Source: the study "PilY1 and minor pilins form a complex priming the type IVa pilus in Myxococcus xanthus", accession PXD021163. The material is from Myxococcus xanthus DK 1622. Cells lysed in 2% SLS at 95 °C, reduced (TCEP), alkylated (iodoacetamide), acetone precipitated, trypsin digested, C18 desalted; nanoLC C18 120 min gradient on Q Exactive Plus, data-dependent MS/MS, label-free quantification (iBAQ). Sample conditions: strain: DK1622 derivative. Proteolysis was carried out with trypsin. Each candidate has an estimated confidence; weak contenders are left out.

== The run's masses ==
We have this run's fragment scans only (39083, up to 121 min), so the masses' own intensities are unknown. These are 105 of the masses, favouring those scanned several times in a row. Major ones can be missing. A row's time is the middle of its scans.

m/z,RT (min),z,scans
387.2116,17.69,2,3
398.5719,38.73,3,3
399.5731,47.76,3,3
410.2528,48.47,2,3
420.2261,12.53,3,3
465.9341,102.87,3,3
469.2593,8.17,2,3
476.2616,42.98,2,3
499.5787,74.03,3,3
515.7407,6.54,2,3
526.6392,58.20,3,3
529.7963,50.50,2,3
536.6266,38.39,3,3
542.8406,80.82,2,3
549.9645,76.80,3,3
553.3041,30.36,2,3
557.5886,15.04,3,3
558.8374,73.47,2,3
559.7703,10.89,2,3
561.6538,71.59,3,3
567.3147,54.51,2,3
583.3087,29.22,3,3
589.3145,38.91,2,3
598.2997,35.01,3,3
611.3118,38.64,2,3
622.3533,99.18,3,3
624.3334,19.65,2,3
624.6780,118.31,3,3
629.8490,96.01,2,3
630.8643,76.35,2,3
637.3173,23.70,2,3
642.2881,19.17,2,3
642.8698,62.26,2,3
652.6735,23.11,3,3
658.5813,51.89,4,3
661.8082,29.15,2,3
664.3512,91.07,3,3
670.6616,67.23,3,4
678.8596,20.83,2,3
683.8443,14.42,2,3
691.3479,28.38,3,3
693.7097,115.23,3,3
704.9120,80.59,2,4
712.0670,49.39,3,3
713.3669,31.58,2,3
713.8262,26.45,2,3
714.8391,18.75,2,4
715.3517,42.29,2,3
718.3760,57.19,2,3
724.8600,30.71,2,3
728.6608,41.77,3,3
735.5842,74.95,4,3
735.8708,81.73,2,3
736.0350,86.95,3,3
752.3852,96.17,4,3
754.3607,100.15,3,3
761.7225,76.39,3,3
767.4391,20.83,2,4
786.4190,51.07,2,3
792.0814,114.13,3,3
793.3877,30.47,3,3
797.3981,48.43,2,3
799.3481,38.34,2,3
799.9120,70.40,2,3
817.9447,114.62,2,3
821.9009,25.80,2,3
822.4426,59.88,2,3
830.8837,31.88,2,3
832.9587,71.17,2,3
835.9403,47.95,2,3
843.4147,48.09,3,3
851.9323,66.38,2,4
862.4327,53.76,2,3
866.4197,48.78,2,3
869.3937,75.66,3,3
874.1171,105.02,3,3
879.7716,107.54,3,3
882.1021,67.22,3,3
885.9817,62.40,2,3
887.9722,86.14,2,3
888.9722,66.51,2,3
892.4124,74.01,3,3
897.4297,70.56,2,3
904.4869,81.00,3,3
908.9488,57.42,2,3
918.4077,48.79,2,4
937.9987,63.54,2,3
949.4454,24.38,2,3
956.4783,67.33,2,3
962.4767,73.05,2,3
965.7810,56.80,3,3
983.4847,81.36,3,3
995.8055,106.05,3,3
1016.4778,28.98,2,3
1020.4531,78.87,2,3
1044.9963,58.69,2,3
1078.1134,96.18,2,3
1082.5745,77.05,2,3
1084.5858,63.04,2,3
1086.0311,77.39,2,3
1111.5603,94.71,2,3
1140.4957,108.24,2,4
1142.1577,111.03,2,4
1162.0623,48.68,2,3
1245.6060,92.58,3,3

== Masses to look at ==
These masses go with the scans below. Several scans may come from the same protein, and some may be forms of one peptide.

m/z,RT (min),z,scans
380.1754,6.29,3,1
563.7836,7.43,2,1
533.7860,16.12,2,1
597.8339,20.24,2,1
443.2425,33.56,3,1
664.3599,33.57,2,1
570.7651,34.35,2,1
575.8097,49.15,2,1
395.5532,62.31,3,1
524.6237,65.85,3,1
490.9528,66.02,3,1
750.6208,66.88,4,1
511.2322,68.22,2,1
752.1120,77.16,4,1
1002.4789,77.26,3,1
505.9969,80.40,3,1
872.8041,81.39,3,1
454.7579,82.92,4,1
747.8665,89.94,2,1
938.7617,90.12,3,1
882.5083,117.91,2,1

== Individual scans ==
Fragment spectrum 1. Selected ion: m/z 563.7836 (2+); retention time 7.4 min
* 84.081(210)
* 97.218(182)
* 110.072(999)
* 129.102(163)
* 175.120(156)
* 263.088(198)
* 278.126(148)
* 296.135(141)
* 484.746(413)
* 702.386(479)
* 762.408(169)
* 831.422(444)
Peak identities: {"175.120": "y1", "702.386": "y7", "831.422": "y8", "484.746": "y9^2", "296.135": "b3", "278.126": "b3-H2O", "110.072": "immonium H"}
Top candidate: SAHEGGVTNVR
Est. probability: 0.90
Other contenders: n/a

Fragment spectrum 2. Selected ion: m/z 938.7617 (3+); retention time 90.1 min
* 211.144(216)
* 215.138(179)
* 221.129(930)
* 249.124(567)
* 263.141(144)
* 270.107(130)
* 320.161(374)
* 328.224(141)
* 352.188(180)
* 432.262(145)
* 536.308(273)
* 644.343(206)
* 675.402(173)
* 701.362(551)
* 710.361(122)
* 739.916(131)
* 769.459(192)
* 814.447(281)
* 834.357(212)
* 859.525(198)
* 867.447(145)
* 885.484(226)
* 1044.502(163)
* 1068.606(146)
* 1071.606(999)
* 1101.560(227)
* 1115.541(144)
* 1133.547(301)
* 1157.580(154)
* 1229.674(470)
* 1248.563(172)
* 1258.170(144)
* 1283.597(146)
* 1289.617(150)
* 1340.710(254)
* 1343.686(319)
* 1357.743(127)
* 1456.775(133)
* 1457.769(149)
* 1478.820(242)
Peak identities: {"432.262": "y3", "644.343": "y5", "701.362": "y6", "814.447": "y7", "885.484": "y8", "1101.560": "y10", "1289.617": "y12", "249.124": "b2", "320.161": "b3", "221.129": "a2", "270.107": "int. GPD"}
Top candidate: TFAFADGLSHGEYEGMSEALGPDWVK
Est. probability: 0.90
Other contenders: n/a
Looks chimeric with: SVIPMHYGTFPLLQGTPDALTGELKK, 3+, precursor 938.50. Ions: y6 675.402, y8 859.525, y10 1071.606, b10 1133.547, y12 1229.674, b12 1343.686, b13 1456.775

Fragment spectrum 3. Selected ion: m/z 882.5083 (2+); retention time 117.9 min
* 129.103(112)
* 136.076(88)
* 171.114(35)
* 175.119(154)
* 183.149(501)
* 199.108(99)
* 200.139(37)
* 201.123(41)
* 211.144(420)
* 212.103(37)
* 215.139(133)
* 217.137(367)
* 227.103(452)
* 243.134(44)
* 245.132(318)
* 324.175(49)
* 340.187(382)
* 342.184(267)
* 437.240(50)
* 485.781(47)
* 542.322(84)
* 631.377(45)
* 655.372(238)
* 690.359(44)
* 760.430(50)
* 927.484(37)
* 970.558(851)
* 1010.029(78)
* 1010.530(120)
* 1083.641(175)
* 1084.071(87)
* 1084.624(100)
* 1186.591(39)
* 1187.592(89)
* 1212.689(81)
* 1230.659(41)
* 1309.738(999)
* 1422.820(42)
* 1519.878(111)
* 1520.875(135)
Peak identities: {"175.119": "y1", "631.377": "y5", "970.558": "y8", "485.781": "y8^2", "1083.641": "y9", "542.322": "y9^2", "1212.689": "y10", "1309.738": "y11", "655.372": "y11^2", "1422.820": "y12", "1519.878": "y13", "245.132": "b2", "342.184": "b3", "324.175": "b3-H2O", "217.137": "a2", "183.149": "int. LP-CO", "199.108": "int. PE-CO", "211.144": "int. LP", "215.139": "int. LT", "227.103": "int. PE", "243.134": "int. EL", "340.187": "int. LPE", "437.240": "int. PLPE", "1520.875": "y13 iso1"}
Top candidate: MLPLPELPIELTIER
Est. probability: 0.90
Other contenders: n/a

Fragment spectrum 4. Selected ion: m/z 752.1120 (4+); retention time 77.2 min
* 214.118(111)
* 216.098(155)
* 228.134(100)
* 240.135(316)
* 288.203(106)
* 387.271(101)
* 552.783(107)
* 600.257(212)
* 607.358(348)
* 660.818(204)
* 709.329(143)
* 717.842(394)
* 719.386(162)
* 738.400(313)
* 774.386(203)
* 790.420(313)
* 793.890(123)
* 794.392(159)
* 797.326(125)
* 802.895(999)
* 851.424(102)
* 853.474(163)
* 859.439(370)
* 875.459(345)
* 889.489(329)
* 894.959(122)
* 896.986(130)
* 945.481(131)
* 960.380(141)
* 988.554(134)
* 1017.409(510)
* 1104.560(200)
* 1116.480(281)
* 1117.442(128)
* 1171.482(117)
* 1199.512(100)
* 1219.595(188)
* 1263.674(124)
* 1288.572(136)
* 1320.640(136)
Peak identities: {"288.203": "y2", "387.271": "y3", "607.358": "y5", "738.400": "y6", "875.459": "y7", "1104.560": "y9", "552.783": "y9^2", "1219.595": "y10", "1320.640": "y11", "660.818": "y11^2", "717.842": "y12^2", "774.386": "y13^2", "802.895": "y14^2", "859.439": "y15^2", "894.959": "y16^2", "945.481": "y17^2", "797.326": "b7", "960.380": "b8", "1017.409": "b9", "1116.480": "b10", "1288.572": "b12", "709.329": "y12-NH3^2", "793.890": "y14-H2O^2", "794.392": "y14-NH3^2", "1199.512": "b11-H2O", "600.257": "b11-H2O^2", "216.098": "int. NT", "228.134": "int. LN"}
Top candidate: GDVLHC(cam)DYGVTALGLNTDTQHMGYVLR
Est. probability: 0.99
Other contenders: n/a

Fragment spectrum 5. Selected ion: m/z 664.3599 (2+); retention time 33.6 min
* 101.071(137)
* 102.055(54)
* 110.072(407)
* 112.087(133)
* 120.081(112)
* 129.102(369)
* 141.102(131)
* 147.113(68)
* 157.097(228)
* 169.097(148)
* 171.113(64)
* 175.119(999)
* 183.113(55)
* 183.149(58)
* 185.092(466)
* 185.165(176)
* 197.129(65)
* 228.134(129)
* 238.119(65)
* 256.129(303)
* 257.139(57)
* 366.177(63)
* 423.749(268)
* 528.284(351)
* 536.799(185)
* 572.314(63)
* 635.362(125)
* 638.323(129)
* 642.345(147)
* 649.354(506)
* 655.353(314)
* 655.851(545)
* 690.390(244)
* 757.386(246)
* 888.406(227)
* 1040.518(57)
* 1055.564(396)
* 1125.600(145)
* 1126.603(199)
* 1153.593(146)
Peak identities: {"175.119": "y1", "690.390": "y6", "423.749": "y7^2", "536.799": "y9^2", "572.314": "y10^2", "185.092": "b2", "256.129": "b3", "638.323": "b6", "1040.518": "b10", "1153.593": "b11", "1055.564": "y9-NH3", "528.284": "y9-NH3^2", "1125.600": "y10-H2O", "1126.603": "y10-NH3", "238.119": "b3-H2O", "157.097": "a2", "228.134": "a3", "655.353": "precursor-H2O^2", "655.851": "precursor-NH3^2", "141.102": "int. PA-CO", "169.097": "int. PA", "102.055": "immonium E", "112.087": "immonium R-NH3", "120.081": "immonium F"}
Top candidate: SPAPERPFGTLR
Est. probability: 0.99
Other contenders: n/a

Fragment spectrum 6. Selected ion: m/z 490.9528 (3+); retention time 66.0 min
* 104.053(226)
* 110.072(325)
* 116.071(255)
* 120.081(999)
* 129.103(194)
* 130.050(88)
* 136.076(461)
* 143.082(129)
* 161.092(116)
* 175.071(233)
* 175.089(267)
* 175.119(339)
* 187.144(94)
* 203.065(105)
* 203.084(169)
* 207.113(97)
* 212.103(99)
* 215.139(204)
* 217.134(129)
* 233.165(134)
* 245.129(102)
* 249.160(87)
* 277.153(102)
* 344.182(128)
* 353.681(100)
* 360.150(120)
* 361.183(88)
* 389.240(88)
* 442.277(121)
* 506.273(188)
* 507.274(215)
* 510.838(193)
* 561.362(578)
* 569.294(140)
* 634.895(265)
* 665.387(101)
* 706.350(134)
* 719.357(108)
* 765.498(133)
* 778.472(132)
Peak identities: {"175.119": "y1", "442.277": "y4", "765.498": "y7", "510.838": "y9^2", "561.362": "y10^2", "634.895": "y11^2", "203.065": "b2", "706.350": "b6", "353.681": "b6^2", "175.071": "a2", "120.081": "immonium F"}
Top candidate: DSFTVRPLLVAPR
Est. probability: 0.99
Other contenders: n/a

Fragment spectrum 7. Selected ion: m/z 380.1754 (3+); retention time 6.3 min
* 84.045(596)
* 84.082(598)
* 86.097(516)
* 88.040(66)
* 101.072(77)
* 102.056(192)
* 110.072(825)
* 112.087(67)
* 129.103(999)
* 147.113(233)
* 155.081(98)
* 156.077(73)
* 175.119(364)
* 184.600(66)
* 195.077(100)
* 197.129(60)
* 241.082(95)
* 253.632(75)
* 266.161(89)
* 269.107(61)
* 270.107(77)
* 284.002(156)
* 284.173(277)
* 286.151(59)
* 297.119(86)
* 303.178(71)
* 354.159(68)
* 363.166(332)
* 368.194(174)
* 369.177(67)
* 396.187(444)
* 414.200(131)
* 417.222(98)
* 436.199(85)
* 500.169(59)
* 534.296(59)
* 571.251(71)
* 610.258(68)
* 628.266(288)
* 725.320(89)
Peak identities: {"147.113": "y1", "284.173": "y2", "571.251": "y5", "628.266": "y6", "725.320": "y7", "363.166": "y7^2", "414.200": "b4", "129.103": "y1-H2O", "266.161": "y2-H2O", "610.258": "y6-H2O", "354.159": "y7-H2O^2", "241.082": "b2-NH3", "297.119": "b3-H2O", "396.187": "b4-H2O", "101.072": "a1", "270.107": "int. PGN(deam)", "369.177": "int. VPGN(deam)", "84.045": "immonium E-H2O", "84.082": "immonium K-NH3", "88.040": "immonium D", "102.056": "immonium E", "110.072": "immonium H"}
Top candidate: QEGVPGN(deam)GDHK
Est. probability: 0.95
Other contenders: n/a

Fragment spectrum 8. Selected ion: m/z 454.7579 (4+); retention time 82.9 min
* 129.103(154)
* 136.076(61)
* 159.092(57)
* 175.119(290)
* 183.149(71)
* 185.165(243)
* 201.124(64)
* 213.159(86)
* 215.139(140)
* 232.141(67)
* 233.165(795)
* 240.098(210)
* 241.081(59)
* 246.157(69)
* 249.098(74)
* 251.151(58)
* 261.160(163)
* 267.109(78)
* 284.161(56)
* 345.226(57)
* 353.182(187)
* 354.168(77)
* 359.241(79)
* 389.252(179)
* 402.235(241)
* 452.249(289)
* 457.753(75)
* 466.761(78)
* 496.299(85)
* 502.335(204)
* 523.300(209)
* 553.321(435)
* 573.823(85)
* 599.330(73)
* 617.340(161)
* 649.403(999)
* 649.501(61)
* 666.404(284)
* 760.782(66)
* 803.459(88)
Peak identities: {"175.119": "y1", "246.157": "y2", "359.241": "y3", "496.299": "y4", "553.321": "y5", "666.404": "y6", "803.459": "y7", "402.235": "y7^2", "466.761": "y8^2", "523.300": "y9^2", "573.823": "y10^2", "617.340": "y11^2", "457.753": "y8-H2O^2", "240.098": "b2-H2O", "241.081": "b2-NH3", "353.182": "b3-H2O", "354.168": "b3-NH3", "452.249": "b4-H2O", "185.165": "int. IV-CO", "201.124": "int. LS", "213.159": "int. IV", "215.139": "int. TL", "249.098": "int. EH-H2O", "251.151": "int. HL", "267.109": "int. EH"}
Top candidate: QEIVLSTLEHLGHLAR
Est. probability: 0.99
Other contenders: n/a

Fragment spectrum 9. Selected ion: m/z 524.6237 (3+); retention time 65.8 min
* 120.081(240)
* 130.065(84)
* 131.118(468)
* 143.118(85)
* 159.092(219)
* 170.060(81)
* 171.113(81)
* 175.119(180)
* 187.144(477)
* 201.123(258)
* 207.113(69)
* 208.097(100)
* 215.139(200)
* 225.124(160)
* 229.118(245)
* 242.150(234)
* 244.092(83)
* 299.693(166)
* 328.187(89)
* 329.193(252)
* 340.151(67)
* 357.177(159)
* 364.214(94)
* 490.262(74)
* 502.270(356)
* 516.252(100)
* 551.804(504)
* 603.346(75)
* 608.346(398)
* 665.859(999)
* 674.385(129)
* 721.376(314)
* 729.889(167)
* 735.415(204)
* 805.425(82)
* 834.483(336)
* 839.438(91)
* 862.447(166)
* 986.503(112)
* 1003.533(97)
Peak identities: {"175.119": "y1", "329.193": "y3", "299.693": "y5^2", "364.214": "y6^2", "1003.533": "y8", "502.270": "y8^2", "551.804": "y9^2", "608.346": "y10^2", "665.859": "y11^2", "729.889": "y12^2", "242.150": "b2", "357.177": "b3", "839.438": "y7-NH3", "986.503": "y8-NH3", "721.376": "y12-NH3^2", "225.124": "b2-NH3", "340.151": "b3-NH3", "201.123": "int. DI-CO", "229.118": "int. DI", "244.092": "int. QD", "328.187": "int. DIV", "120.081": "immonium F"}
Top candidate: LQDIVFEELRPGR
Est. probability: 0.99
Other contenders: n/a
Looks chimeric with: WGMAIDLSR, 2+, precursor 524.77. Ions: y4 490.262, y5 603.346, y6 674.385, y7 805.425, y8 862.447

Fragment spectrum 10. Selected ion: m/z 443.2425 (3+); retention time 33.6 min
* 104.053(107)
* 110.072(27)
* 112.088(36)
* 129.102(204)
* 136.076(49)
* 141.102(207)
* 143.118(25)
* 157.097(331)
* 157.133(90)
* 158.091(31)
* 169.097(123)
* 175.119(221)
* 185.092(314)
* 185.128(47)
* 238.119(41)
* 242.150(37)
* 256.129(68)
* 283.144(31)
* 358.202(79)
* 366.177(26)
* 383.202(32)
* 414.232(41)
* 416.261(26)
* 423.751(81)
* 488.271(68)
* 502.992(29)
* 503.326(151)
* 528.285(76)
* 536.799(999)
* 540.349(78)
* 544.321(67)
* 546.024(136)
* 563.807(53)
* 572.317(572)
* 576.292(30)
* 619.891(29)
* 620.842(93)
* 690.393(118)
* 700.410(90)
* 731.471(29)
The same neutral mass as scan 5, in a different charge state and at about the same time. Recurring here: that scan's b2, b3, y1, y6, y7^2, y9^2 and y10^2.
Peak identities: {"175.119": "y1", "690.393": "y6", "423.751": "y7^2", "488.271": "y8^2", "536.799": "y9^2", "358.202": "y9^3", "572.317": "y10^2", "620.842": "y11^2", "414.232": "y11^3", "185.092": "b2", "256.129": "b3", "158.091": "y1-NH3", "528.285": "y9-NH3^2", "563.807": "y10-NH3^2", "238.119": "b3-H2O", "157.097": "a2", "141.102": "int. PA-CO", "169.097": "int. PA", "383.202": "int. PER", "112.088": "immonium R-NH3"}
Top candidate: SPAPERPFGTLR
Est. probability: 0.99
Other contenders: n/a

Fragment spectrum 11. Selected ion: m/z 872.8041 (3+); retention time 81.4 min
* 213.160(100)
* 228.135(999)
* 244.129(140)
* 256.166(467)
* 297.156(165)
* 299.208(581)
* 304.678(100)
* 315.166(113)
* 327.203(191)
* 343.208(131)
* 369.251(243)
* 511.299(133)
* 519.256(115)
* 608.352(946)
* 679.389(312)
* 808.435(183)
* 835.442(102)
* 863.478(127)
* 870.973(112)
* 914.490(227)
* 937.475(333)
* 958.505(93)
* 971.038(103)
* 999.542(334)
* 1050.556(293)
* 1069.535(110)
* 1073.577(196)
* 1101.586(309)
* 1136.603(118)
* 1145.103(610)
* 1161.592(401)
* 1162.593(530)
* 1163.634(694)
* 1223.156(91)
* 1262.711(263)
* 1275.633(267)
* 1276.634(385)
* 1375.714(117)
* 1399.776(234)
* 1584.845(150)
Peak identities: no assignments
Top candidate: not identified

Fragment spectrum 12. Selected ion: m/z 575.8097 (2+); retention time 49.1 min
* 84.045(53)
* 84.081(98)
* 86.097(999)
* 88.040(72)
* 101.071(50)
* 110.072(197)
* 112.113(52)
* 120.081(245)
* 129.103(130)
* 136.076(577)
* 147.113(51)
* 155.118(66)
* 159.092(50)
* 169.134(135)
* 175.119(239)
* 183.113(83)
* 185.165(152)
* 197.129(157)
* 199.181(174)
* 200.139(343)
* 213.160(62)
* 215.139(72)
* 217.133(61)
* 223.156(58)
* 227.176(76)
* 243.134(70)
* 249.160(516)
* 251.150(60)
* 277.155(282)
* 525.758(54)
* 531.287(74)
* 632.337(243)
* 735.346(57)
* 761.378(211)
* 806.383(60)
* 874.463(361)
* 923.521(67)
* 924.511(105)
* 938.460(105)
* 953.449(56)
Peak identities: {"175.119": "y1", "531.287": "y5", "632.337": "y6", "761.378": "y7", "874.463": "y8", "277.155": "b2", "249.160": "a2", "199.181": "int. LL-CO", "215.139": "int. LE-CO", "227.176": "int. LL", "243.134": "int. LE", "84.045": "immonium E-H2O", "86.097": "immonium L/I", "136.076": "immonium Y"}
Top candidate: YLLETGGLER
Est. probability: 0.99
Other contenders: n/a

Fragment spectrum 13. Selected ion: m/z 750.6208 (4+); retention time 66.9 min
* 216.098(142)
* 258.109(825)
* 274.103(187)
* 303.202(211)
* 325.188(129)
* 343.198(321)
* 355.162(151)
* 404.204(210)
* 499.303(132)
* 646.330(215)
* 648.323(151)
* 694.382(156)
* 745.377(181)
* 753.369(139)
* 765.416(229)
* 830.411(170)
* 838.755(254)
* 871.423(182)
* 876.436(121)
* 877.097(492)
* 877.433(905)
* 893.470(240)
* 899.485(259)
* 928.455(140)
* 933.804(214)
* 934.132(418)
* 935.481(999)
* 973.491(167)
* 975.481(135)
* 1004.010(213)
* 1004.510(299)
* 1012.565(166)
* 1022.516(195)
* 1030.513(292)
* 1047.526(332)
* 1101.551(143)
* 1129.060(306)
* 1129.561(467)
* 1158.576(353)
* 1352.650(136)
Peak identities: {"646.330": "y5", "876.436": "y7", "973.491": "y8", "1030.513": "y9", "1101.551": "y10", "1158.576": "y11", "648.323": "y12^2", "1352.650": "y13", "830.411": "y16^2", "935.481": "y18^2", "1004.010": "y19^2", "1047.526": "y20^2", "1129.060": "y21^2", "838.755": "y24^3", "877.097": "y25^3", "933.804": "y27^3", "258.109": "b3", "274.103": "int. DGT", "877.433": "y25^3 iso1", "934.132": "y27^3 iso1", "1004.510": "y19^2 iso1", "1129.561": "y21^2 iso1"}
Top candidate: AEGIDGTVYSHPIGLHGHGAGPMVGLWDR
Est. probability: 0.99
Other contenders: n/a

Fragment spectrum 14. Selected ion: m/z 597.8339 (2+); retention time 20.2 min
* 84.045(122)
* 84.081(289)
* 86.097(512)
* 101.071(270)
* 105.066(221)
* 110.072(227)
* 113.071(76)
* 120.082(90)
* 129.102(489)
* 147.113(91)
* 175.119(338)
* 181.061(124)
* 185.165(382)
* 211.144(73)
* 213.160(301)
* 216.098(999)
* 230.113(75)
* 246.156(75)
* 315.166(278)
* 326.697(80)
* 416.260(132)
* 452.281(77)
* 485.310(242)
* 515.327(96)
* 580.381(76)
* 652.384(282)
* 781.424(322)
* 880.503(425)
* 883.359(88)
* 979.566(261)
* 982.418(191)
Peak identities: {"175.119": "y1", "246.156": "y2", "416.260": "y4", "515.327": "y5", "652.384": "y6", "326.697": "y6^2", "781.424": "y7", "880.503": "y8", "979.566": "y9", "216.098": "b2", "315.166": "b3", "84.045": "immonium E-H2O", "101.071": "immonium Q", "110.072": "immonium H"}
Top candidate: SQVVEHVVAAR
Est. probability: 0.99
Other contenders: n/a

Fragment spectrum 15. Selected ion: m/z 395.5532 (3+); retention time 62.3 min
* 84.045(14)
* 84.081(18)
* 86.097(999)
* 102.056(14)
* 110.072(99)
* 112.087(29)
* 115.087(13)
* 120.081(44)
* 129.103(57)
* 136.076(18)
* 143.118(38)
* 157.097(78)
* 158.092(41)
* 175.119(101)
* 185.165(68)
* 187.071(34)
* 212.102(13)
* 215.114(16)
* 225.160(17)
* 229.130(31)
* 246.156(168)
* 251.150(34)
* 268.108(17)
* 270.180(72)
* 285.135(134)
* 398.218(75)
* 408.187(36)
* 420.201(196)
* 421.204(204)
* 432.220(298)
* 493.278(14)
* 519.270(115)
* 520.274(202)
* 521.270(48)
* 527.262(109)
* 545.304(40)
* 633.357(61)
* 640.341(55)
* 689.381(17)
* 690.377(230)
Peak identities: {"175.119": "y1", "246.156": "y2", "432.220": "y4", "545.304": "y5", "285.135": "b2", "398.218": "b3", "527.262": "b4", "640.341": "b5", "158.092": "y1-NH3", "229.130": "y2-NH3", "187.071": "int. GE", "251.150": "int. HL", "493.278": "int. HLEL", "84.045": "immonium E-H2O", "86.097": "immonium L/I", "102.056": "immonium E", "110.072": "immonium H", "112.087": "immonium R-NH3", "120.081": "immonium F"}
Top candidate: FHLELLGEAR
Est. probability: 0.99
Other contenders: n/a

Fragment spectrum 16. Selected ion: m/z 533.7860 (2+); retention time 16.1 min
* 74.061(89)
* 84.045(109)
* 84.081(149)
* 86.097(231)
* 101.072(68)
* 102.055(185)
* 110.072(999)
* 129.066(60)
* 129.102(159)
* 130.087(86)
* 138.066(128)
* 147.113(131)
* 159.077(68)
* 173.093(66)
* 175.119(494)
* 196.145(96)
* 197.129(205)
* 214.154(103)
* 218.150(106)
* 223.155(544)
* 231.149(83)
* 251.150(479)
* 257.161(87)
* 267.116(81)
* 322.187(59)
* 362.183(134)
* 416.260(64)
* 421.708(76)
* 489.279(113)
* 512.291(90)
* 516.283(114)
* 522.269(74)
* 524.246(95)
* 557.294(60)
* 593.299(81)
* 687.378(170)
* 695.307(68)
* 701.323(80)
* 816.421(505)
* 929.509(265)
Peak identities: {"175.119": "y1", "416.260": "y4", "687.378": "y7", "816.421": "y8", "929.509": "y9", "251.150": "b2", "522.269": "b5", "257.161": "y2-NH3", "362.183": "b3-H2O", "223.155": "a2", "84.045": "immonium E-H2O", "86.097": "immonium L/I", "102.055": "immonium E", "110.072": "immonium H"}
Top candidate: HLEAAEAAVR
Est. probability: 0.99
Other contenders: n/a

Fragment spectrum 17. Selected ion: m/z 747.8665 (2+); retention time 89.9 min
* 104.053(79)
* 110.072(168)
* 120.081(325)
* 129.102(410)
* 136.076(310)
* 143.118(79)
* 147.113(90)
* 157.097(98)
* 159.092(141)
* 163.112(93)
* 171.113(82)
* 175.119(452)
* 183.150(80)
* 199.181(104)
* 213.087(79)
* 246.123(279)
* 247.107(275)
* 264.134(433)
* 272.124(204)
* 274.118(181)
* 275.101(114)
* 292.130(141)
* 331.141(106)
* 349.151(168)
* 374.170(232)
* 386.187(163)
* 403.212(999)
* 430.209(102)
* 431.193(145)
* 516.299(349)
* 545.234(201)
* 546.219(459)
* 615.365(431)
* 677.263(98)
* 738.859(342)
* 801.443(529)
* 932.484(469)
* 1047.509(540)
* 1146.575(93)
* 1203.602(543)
Peak identities: {"175.119": "y1", "403.212": "y3", "516.299": "y4", "615.365": "y5", "801.443": "y6", "932.484": "y7", "1047.509": "y8", "1146.575": "y9", "1203.602": "y10", "292.130": "b2", "349.151": "b3", "386.187": "y3-NH3", "274.118": "b2-H2O", "275.101": "b2-NH3", "331.141": "b3-H2O", "430.209": "b4-H2O", "431.193": "b4-NH3", "545.234": "b5-H2O", "546.219": "b5-NH3", "677.263": "b6-NH3", "264.134": "a2", "738.859": "precursor-H2O^2", "129.102": "int. GV-CO", "157.097": "int. GV", "272.124": "int. GVD", "104.053": "immonium M", "136.076": "immonium Y", "159.092": "immonium W"}
Top candidate: QYGVDMWVIPMR
Est. probability: 0.99
Other contenders: n/a

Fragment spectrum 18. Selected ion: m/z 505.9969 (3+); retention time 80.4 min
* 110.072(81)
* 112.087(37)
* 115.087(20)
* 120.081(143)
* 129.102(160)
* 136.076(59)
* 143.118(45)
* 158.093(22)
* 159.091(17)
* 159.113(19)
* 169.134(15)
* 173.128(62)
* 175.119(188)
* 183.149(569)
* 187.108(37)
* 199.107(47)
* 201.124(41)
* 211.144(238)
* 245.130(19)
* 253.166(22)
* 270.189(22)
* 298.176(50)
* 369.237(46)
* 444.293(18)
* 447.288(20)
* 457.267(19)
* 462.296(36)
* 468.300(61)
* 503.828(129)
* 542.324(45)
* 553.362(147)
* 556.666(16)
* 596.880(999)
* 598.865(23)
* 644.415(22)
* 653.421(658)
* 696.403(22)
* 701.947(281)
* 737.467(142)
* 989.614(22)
Peak identities: {"175.119": "y1", "444.293": "y4", "737.467": "y7", "369.237": "y7^2", "447.288": "y8^2", "503.828": "y9^2", "553.362": "y10^2", "596.880": "y11^2", "653.421": "y12^2", "701.947": "y13^2", "468.300": "y13^3", "211.144": "b2", "158.093": "y1-NH3", "644.415": "y12-H2O^2", "183.149": "a2", "159.113": "int. SV-CO", "173.128": "int. LS-CO", "187.108": "int. SV", "201.124": "int. LS", "298.176": "int. PLS", "112.087": "immonium R-NH3"}
Top candidate: LPLSVLRPPVLVGR
Est. probability: 0.99
Other contenders: n/a

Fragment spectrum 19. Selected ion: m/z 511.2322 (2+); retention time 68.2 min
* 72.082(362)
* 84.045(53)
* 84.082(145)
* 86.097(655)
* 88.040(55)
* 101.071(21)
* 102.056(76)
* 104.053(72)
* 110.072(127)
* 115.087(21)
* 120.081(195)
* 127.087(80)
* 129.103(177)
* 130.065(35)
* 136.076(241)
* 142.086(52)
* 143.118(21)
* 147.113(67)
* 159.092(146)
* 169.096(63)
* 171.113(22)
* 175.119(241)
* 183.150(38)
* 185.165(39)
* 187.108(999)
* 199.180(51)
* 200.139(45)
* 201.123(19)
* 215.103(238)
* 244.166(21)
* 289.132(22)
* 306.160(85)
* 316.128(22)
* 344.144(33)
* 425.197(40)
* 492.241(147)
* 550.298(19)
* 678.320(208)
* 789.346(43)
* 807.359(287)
Peak identities: {"175.119": "y1", "306.160": "y2", "492.241": "y3", "678.320": "y4", "807.359": "y5", "215.103": "b2", "344.144": "b3", "289.132": "y2-NH3", "789.346": "y5-H2O", "88.040": "a1", "187.108": "a2", "316.128": "int. EW", "72.082": "immonium V", "84.045": "immonium E-H2O", "102.056": "immonium E", "104.053": "immonium M", "159.092": "immonium W"}
Top candidate: DVEWWMR
Est. probability: 0.99
Other contenders: n/a

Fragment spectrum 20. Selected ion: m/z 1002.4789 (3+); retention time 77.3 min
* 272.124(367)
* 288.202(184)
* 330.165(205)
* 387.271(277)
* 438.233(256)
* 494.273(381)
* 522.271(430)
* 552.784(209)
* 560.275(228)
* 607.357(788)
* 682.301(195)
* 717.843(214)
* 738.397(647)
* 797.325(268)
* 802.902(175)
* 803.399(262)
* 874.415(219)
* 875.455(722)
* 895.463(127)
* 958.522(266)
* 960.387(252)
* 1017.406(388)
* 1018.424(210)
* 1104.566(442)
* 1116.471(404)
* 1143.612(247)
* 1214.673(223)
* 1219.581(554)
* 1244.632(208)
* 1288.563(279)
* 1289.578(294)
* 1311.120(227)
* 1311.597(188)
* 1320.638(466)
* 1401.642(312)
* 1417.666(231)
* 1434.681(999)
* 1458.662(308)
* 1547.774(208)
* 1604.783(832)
Same neutral mass as scan 4, in a different charge state and at about the same time. Shared peaks include that scan's y6, y7, y9, y9^2, y10, y11, y12^2 and y14^2.
Peak identities: {"288.202": "y2", "387.271": "y3", "607.357": "y5", "738.397": "y6", "875.455": "y7", "438.233": "y7^2", "1104.566": "y9", "552.784": "y9^2", "1219.581": "y10", "1320.638": "y11", "1434.681": "y12", "717.843": "y12^2", "1547.774": "y13", "1604.783": "y14", "802.902": "y14^2", "1311.120": "y23^2", "272.124": "b3", "522.271": "b5", "682.301": "b6", "797.325": "b7", "960.387": "b8", "1017.406": "b9", "1116.471": "b10", "1288.563": "b12", "1401.642": "b13", "1458.662": "b14", "1417.666": "y12-NH3", "494.273": "a5", "803.399": "y14^2 iso1"}
Top candidate: GDVLHC(cam)DYGVTALGLNTDTQHMGYVLR
Est. probability: 0.99
Other contenders: n/a

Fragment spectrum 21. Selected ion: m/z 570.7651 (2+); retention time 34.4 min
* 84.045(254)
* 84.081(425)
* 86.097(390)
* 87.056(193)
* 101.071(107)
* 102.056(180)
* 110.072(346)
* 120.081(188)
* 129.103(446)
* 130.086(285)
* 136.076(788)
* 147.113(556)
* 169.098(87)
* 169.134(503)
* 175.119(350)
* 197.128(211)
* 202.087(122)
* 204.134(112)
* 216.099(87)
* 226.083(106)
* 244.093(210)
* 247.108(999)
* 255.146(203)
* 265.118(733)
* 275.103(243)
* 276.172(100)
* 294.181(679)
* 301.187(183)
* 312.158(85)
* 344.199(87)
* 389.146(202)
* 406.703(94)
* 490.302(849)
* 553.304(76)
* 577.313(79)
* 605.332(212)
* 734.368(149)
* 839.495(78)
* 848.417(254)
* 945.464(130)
Peak identities: {"147.113": "y1", "294.181": "y2", "490.302": "y4", "605.332": "y5", "734.368": "y6", "848.417": "y7", "129.103": "y1-H2O", "130.086": "y1-NH3", "276.172": "y2-H2O", "275.103": "b2-H2O", "389.146": "b3-H2O", "102.056": "a1", "265.118": "a2", "169.134": "int. PV-CO", "197.128": "int. PV", "216.099": "int. NE-CO", "226.083": "int. NE-H2O", "244.093": "int. NE", "312.158": "int. DPV", "344.199": "int. PVF", "84.045": "immonium E-H2O", "84.081": "immonium K-NH3", "87.056": "immonium N", "120.081": "immonium F", "136.076": "immonium Y"}
Top candidate: EYNEDPVFK
Est. probability: 0.99
Other contenders: n/a

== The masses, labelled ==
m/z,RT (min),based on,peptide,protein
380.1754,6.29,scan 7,QEGVPGN(deam)GDHK,Lipoprotein (Q1CW90)
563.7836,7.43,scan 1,SAHEGGVTNVR,rumA
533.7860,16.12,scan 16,HLEAAEAAVR,rumA
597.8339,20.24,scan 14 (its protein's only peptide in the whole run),SQVVEHVVAAR,Phenolphthiocerol/phthiocerol polyketide synthase subunit E (Q1D592) (rests on one peptide)
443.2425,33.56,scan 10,SPAPERPFGTLR,Lipoprotein (Q1CW90)
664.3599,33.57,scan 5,SPAPERPFGTLR,Lipoprotein (Q1CW90)
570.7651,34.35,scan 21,EYNEDPVFK,Lipoprotein (Q1CW90)
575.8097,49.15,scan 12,YLLETGGLER,"Transcriptional regulator, AfsR/DnrI/RedD family (Q1CVY9)"
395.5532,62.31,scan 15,FHLELLGEAR,"Transcriptional regulator, AfsR/DnrI/RedD family (Q1CVY9)"
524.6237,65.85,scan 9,LQDIVFEELRPGR,Lipoprotein (Q1CW90)
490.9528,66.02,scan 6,DSFTVRPLLVAPR,rumA
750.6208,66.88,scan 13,AEGIDGTVYSHPIGLHGHGAGPMVGLWDR,Lipoprotein (Q1CW90)
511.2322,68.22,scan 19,DVEWWMR,Lipoprotein (Q1CW90)
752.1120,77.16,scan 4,GDVLHC(cam)DYGVTALGLNTDTQHMGYVLR,Lipoprotein (Q1CW90)
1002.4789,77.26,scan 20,GDVLHC(cam)DYGVTALGLNTDTQHMGYVLR,Lipoprotein (Q1CW90)
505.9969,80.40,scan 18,LPLSVLRPPVLVGR,"Transcriptional regulator, AfsR/DnrI/RedD family (Q1CVY9)"
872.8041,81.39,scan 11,not assigned,-
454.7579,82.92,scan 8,QEIVLSTLEHLGHLAR,rumA
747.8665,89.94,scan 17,QYGVDMWVIPMR,Lipoprotein (Q1CW90)
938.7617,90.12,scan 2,TFAFADGLSHGEYEGMSEALGPDWVK,Lipoprotein (Q1CW90)
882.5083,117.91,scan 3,MLPLPELPIELTIER,rumA

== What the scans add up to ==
- Scans 1, 3, 6, 8 and 16: 5 peptides of 23S rRNA (Uracil-5-)-methyltransferase RumA (rumA, Q1D5V4). These scans cover residues 1-15, 96-124, 209-218 and 325-335 of its 431 residues.
- Scans 2, 4, 5, 7, 9, 10, 13, 17, 19, 20 and 21: 9 peptides of Lipoprotein (MXAN_7220, Q1CW90). These scans cover residues 36-47, 71-91, 180-205, 258-264, 301-327, 347-359 and 374-413 of its 468 residues.
- Scans 12, 15 and 18: 3 peptides of Transcriptional regulator, AfsR/DnrI/RedD family (MXAN_7321, Q1CVY9). These scans cover residues 12-21, 252-265 and 501-510 of its 690 residues.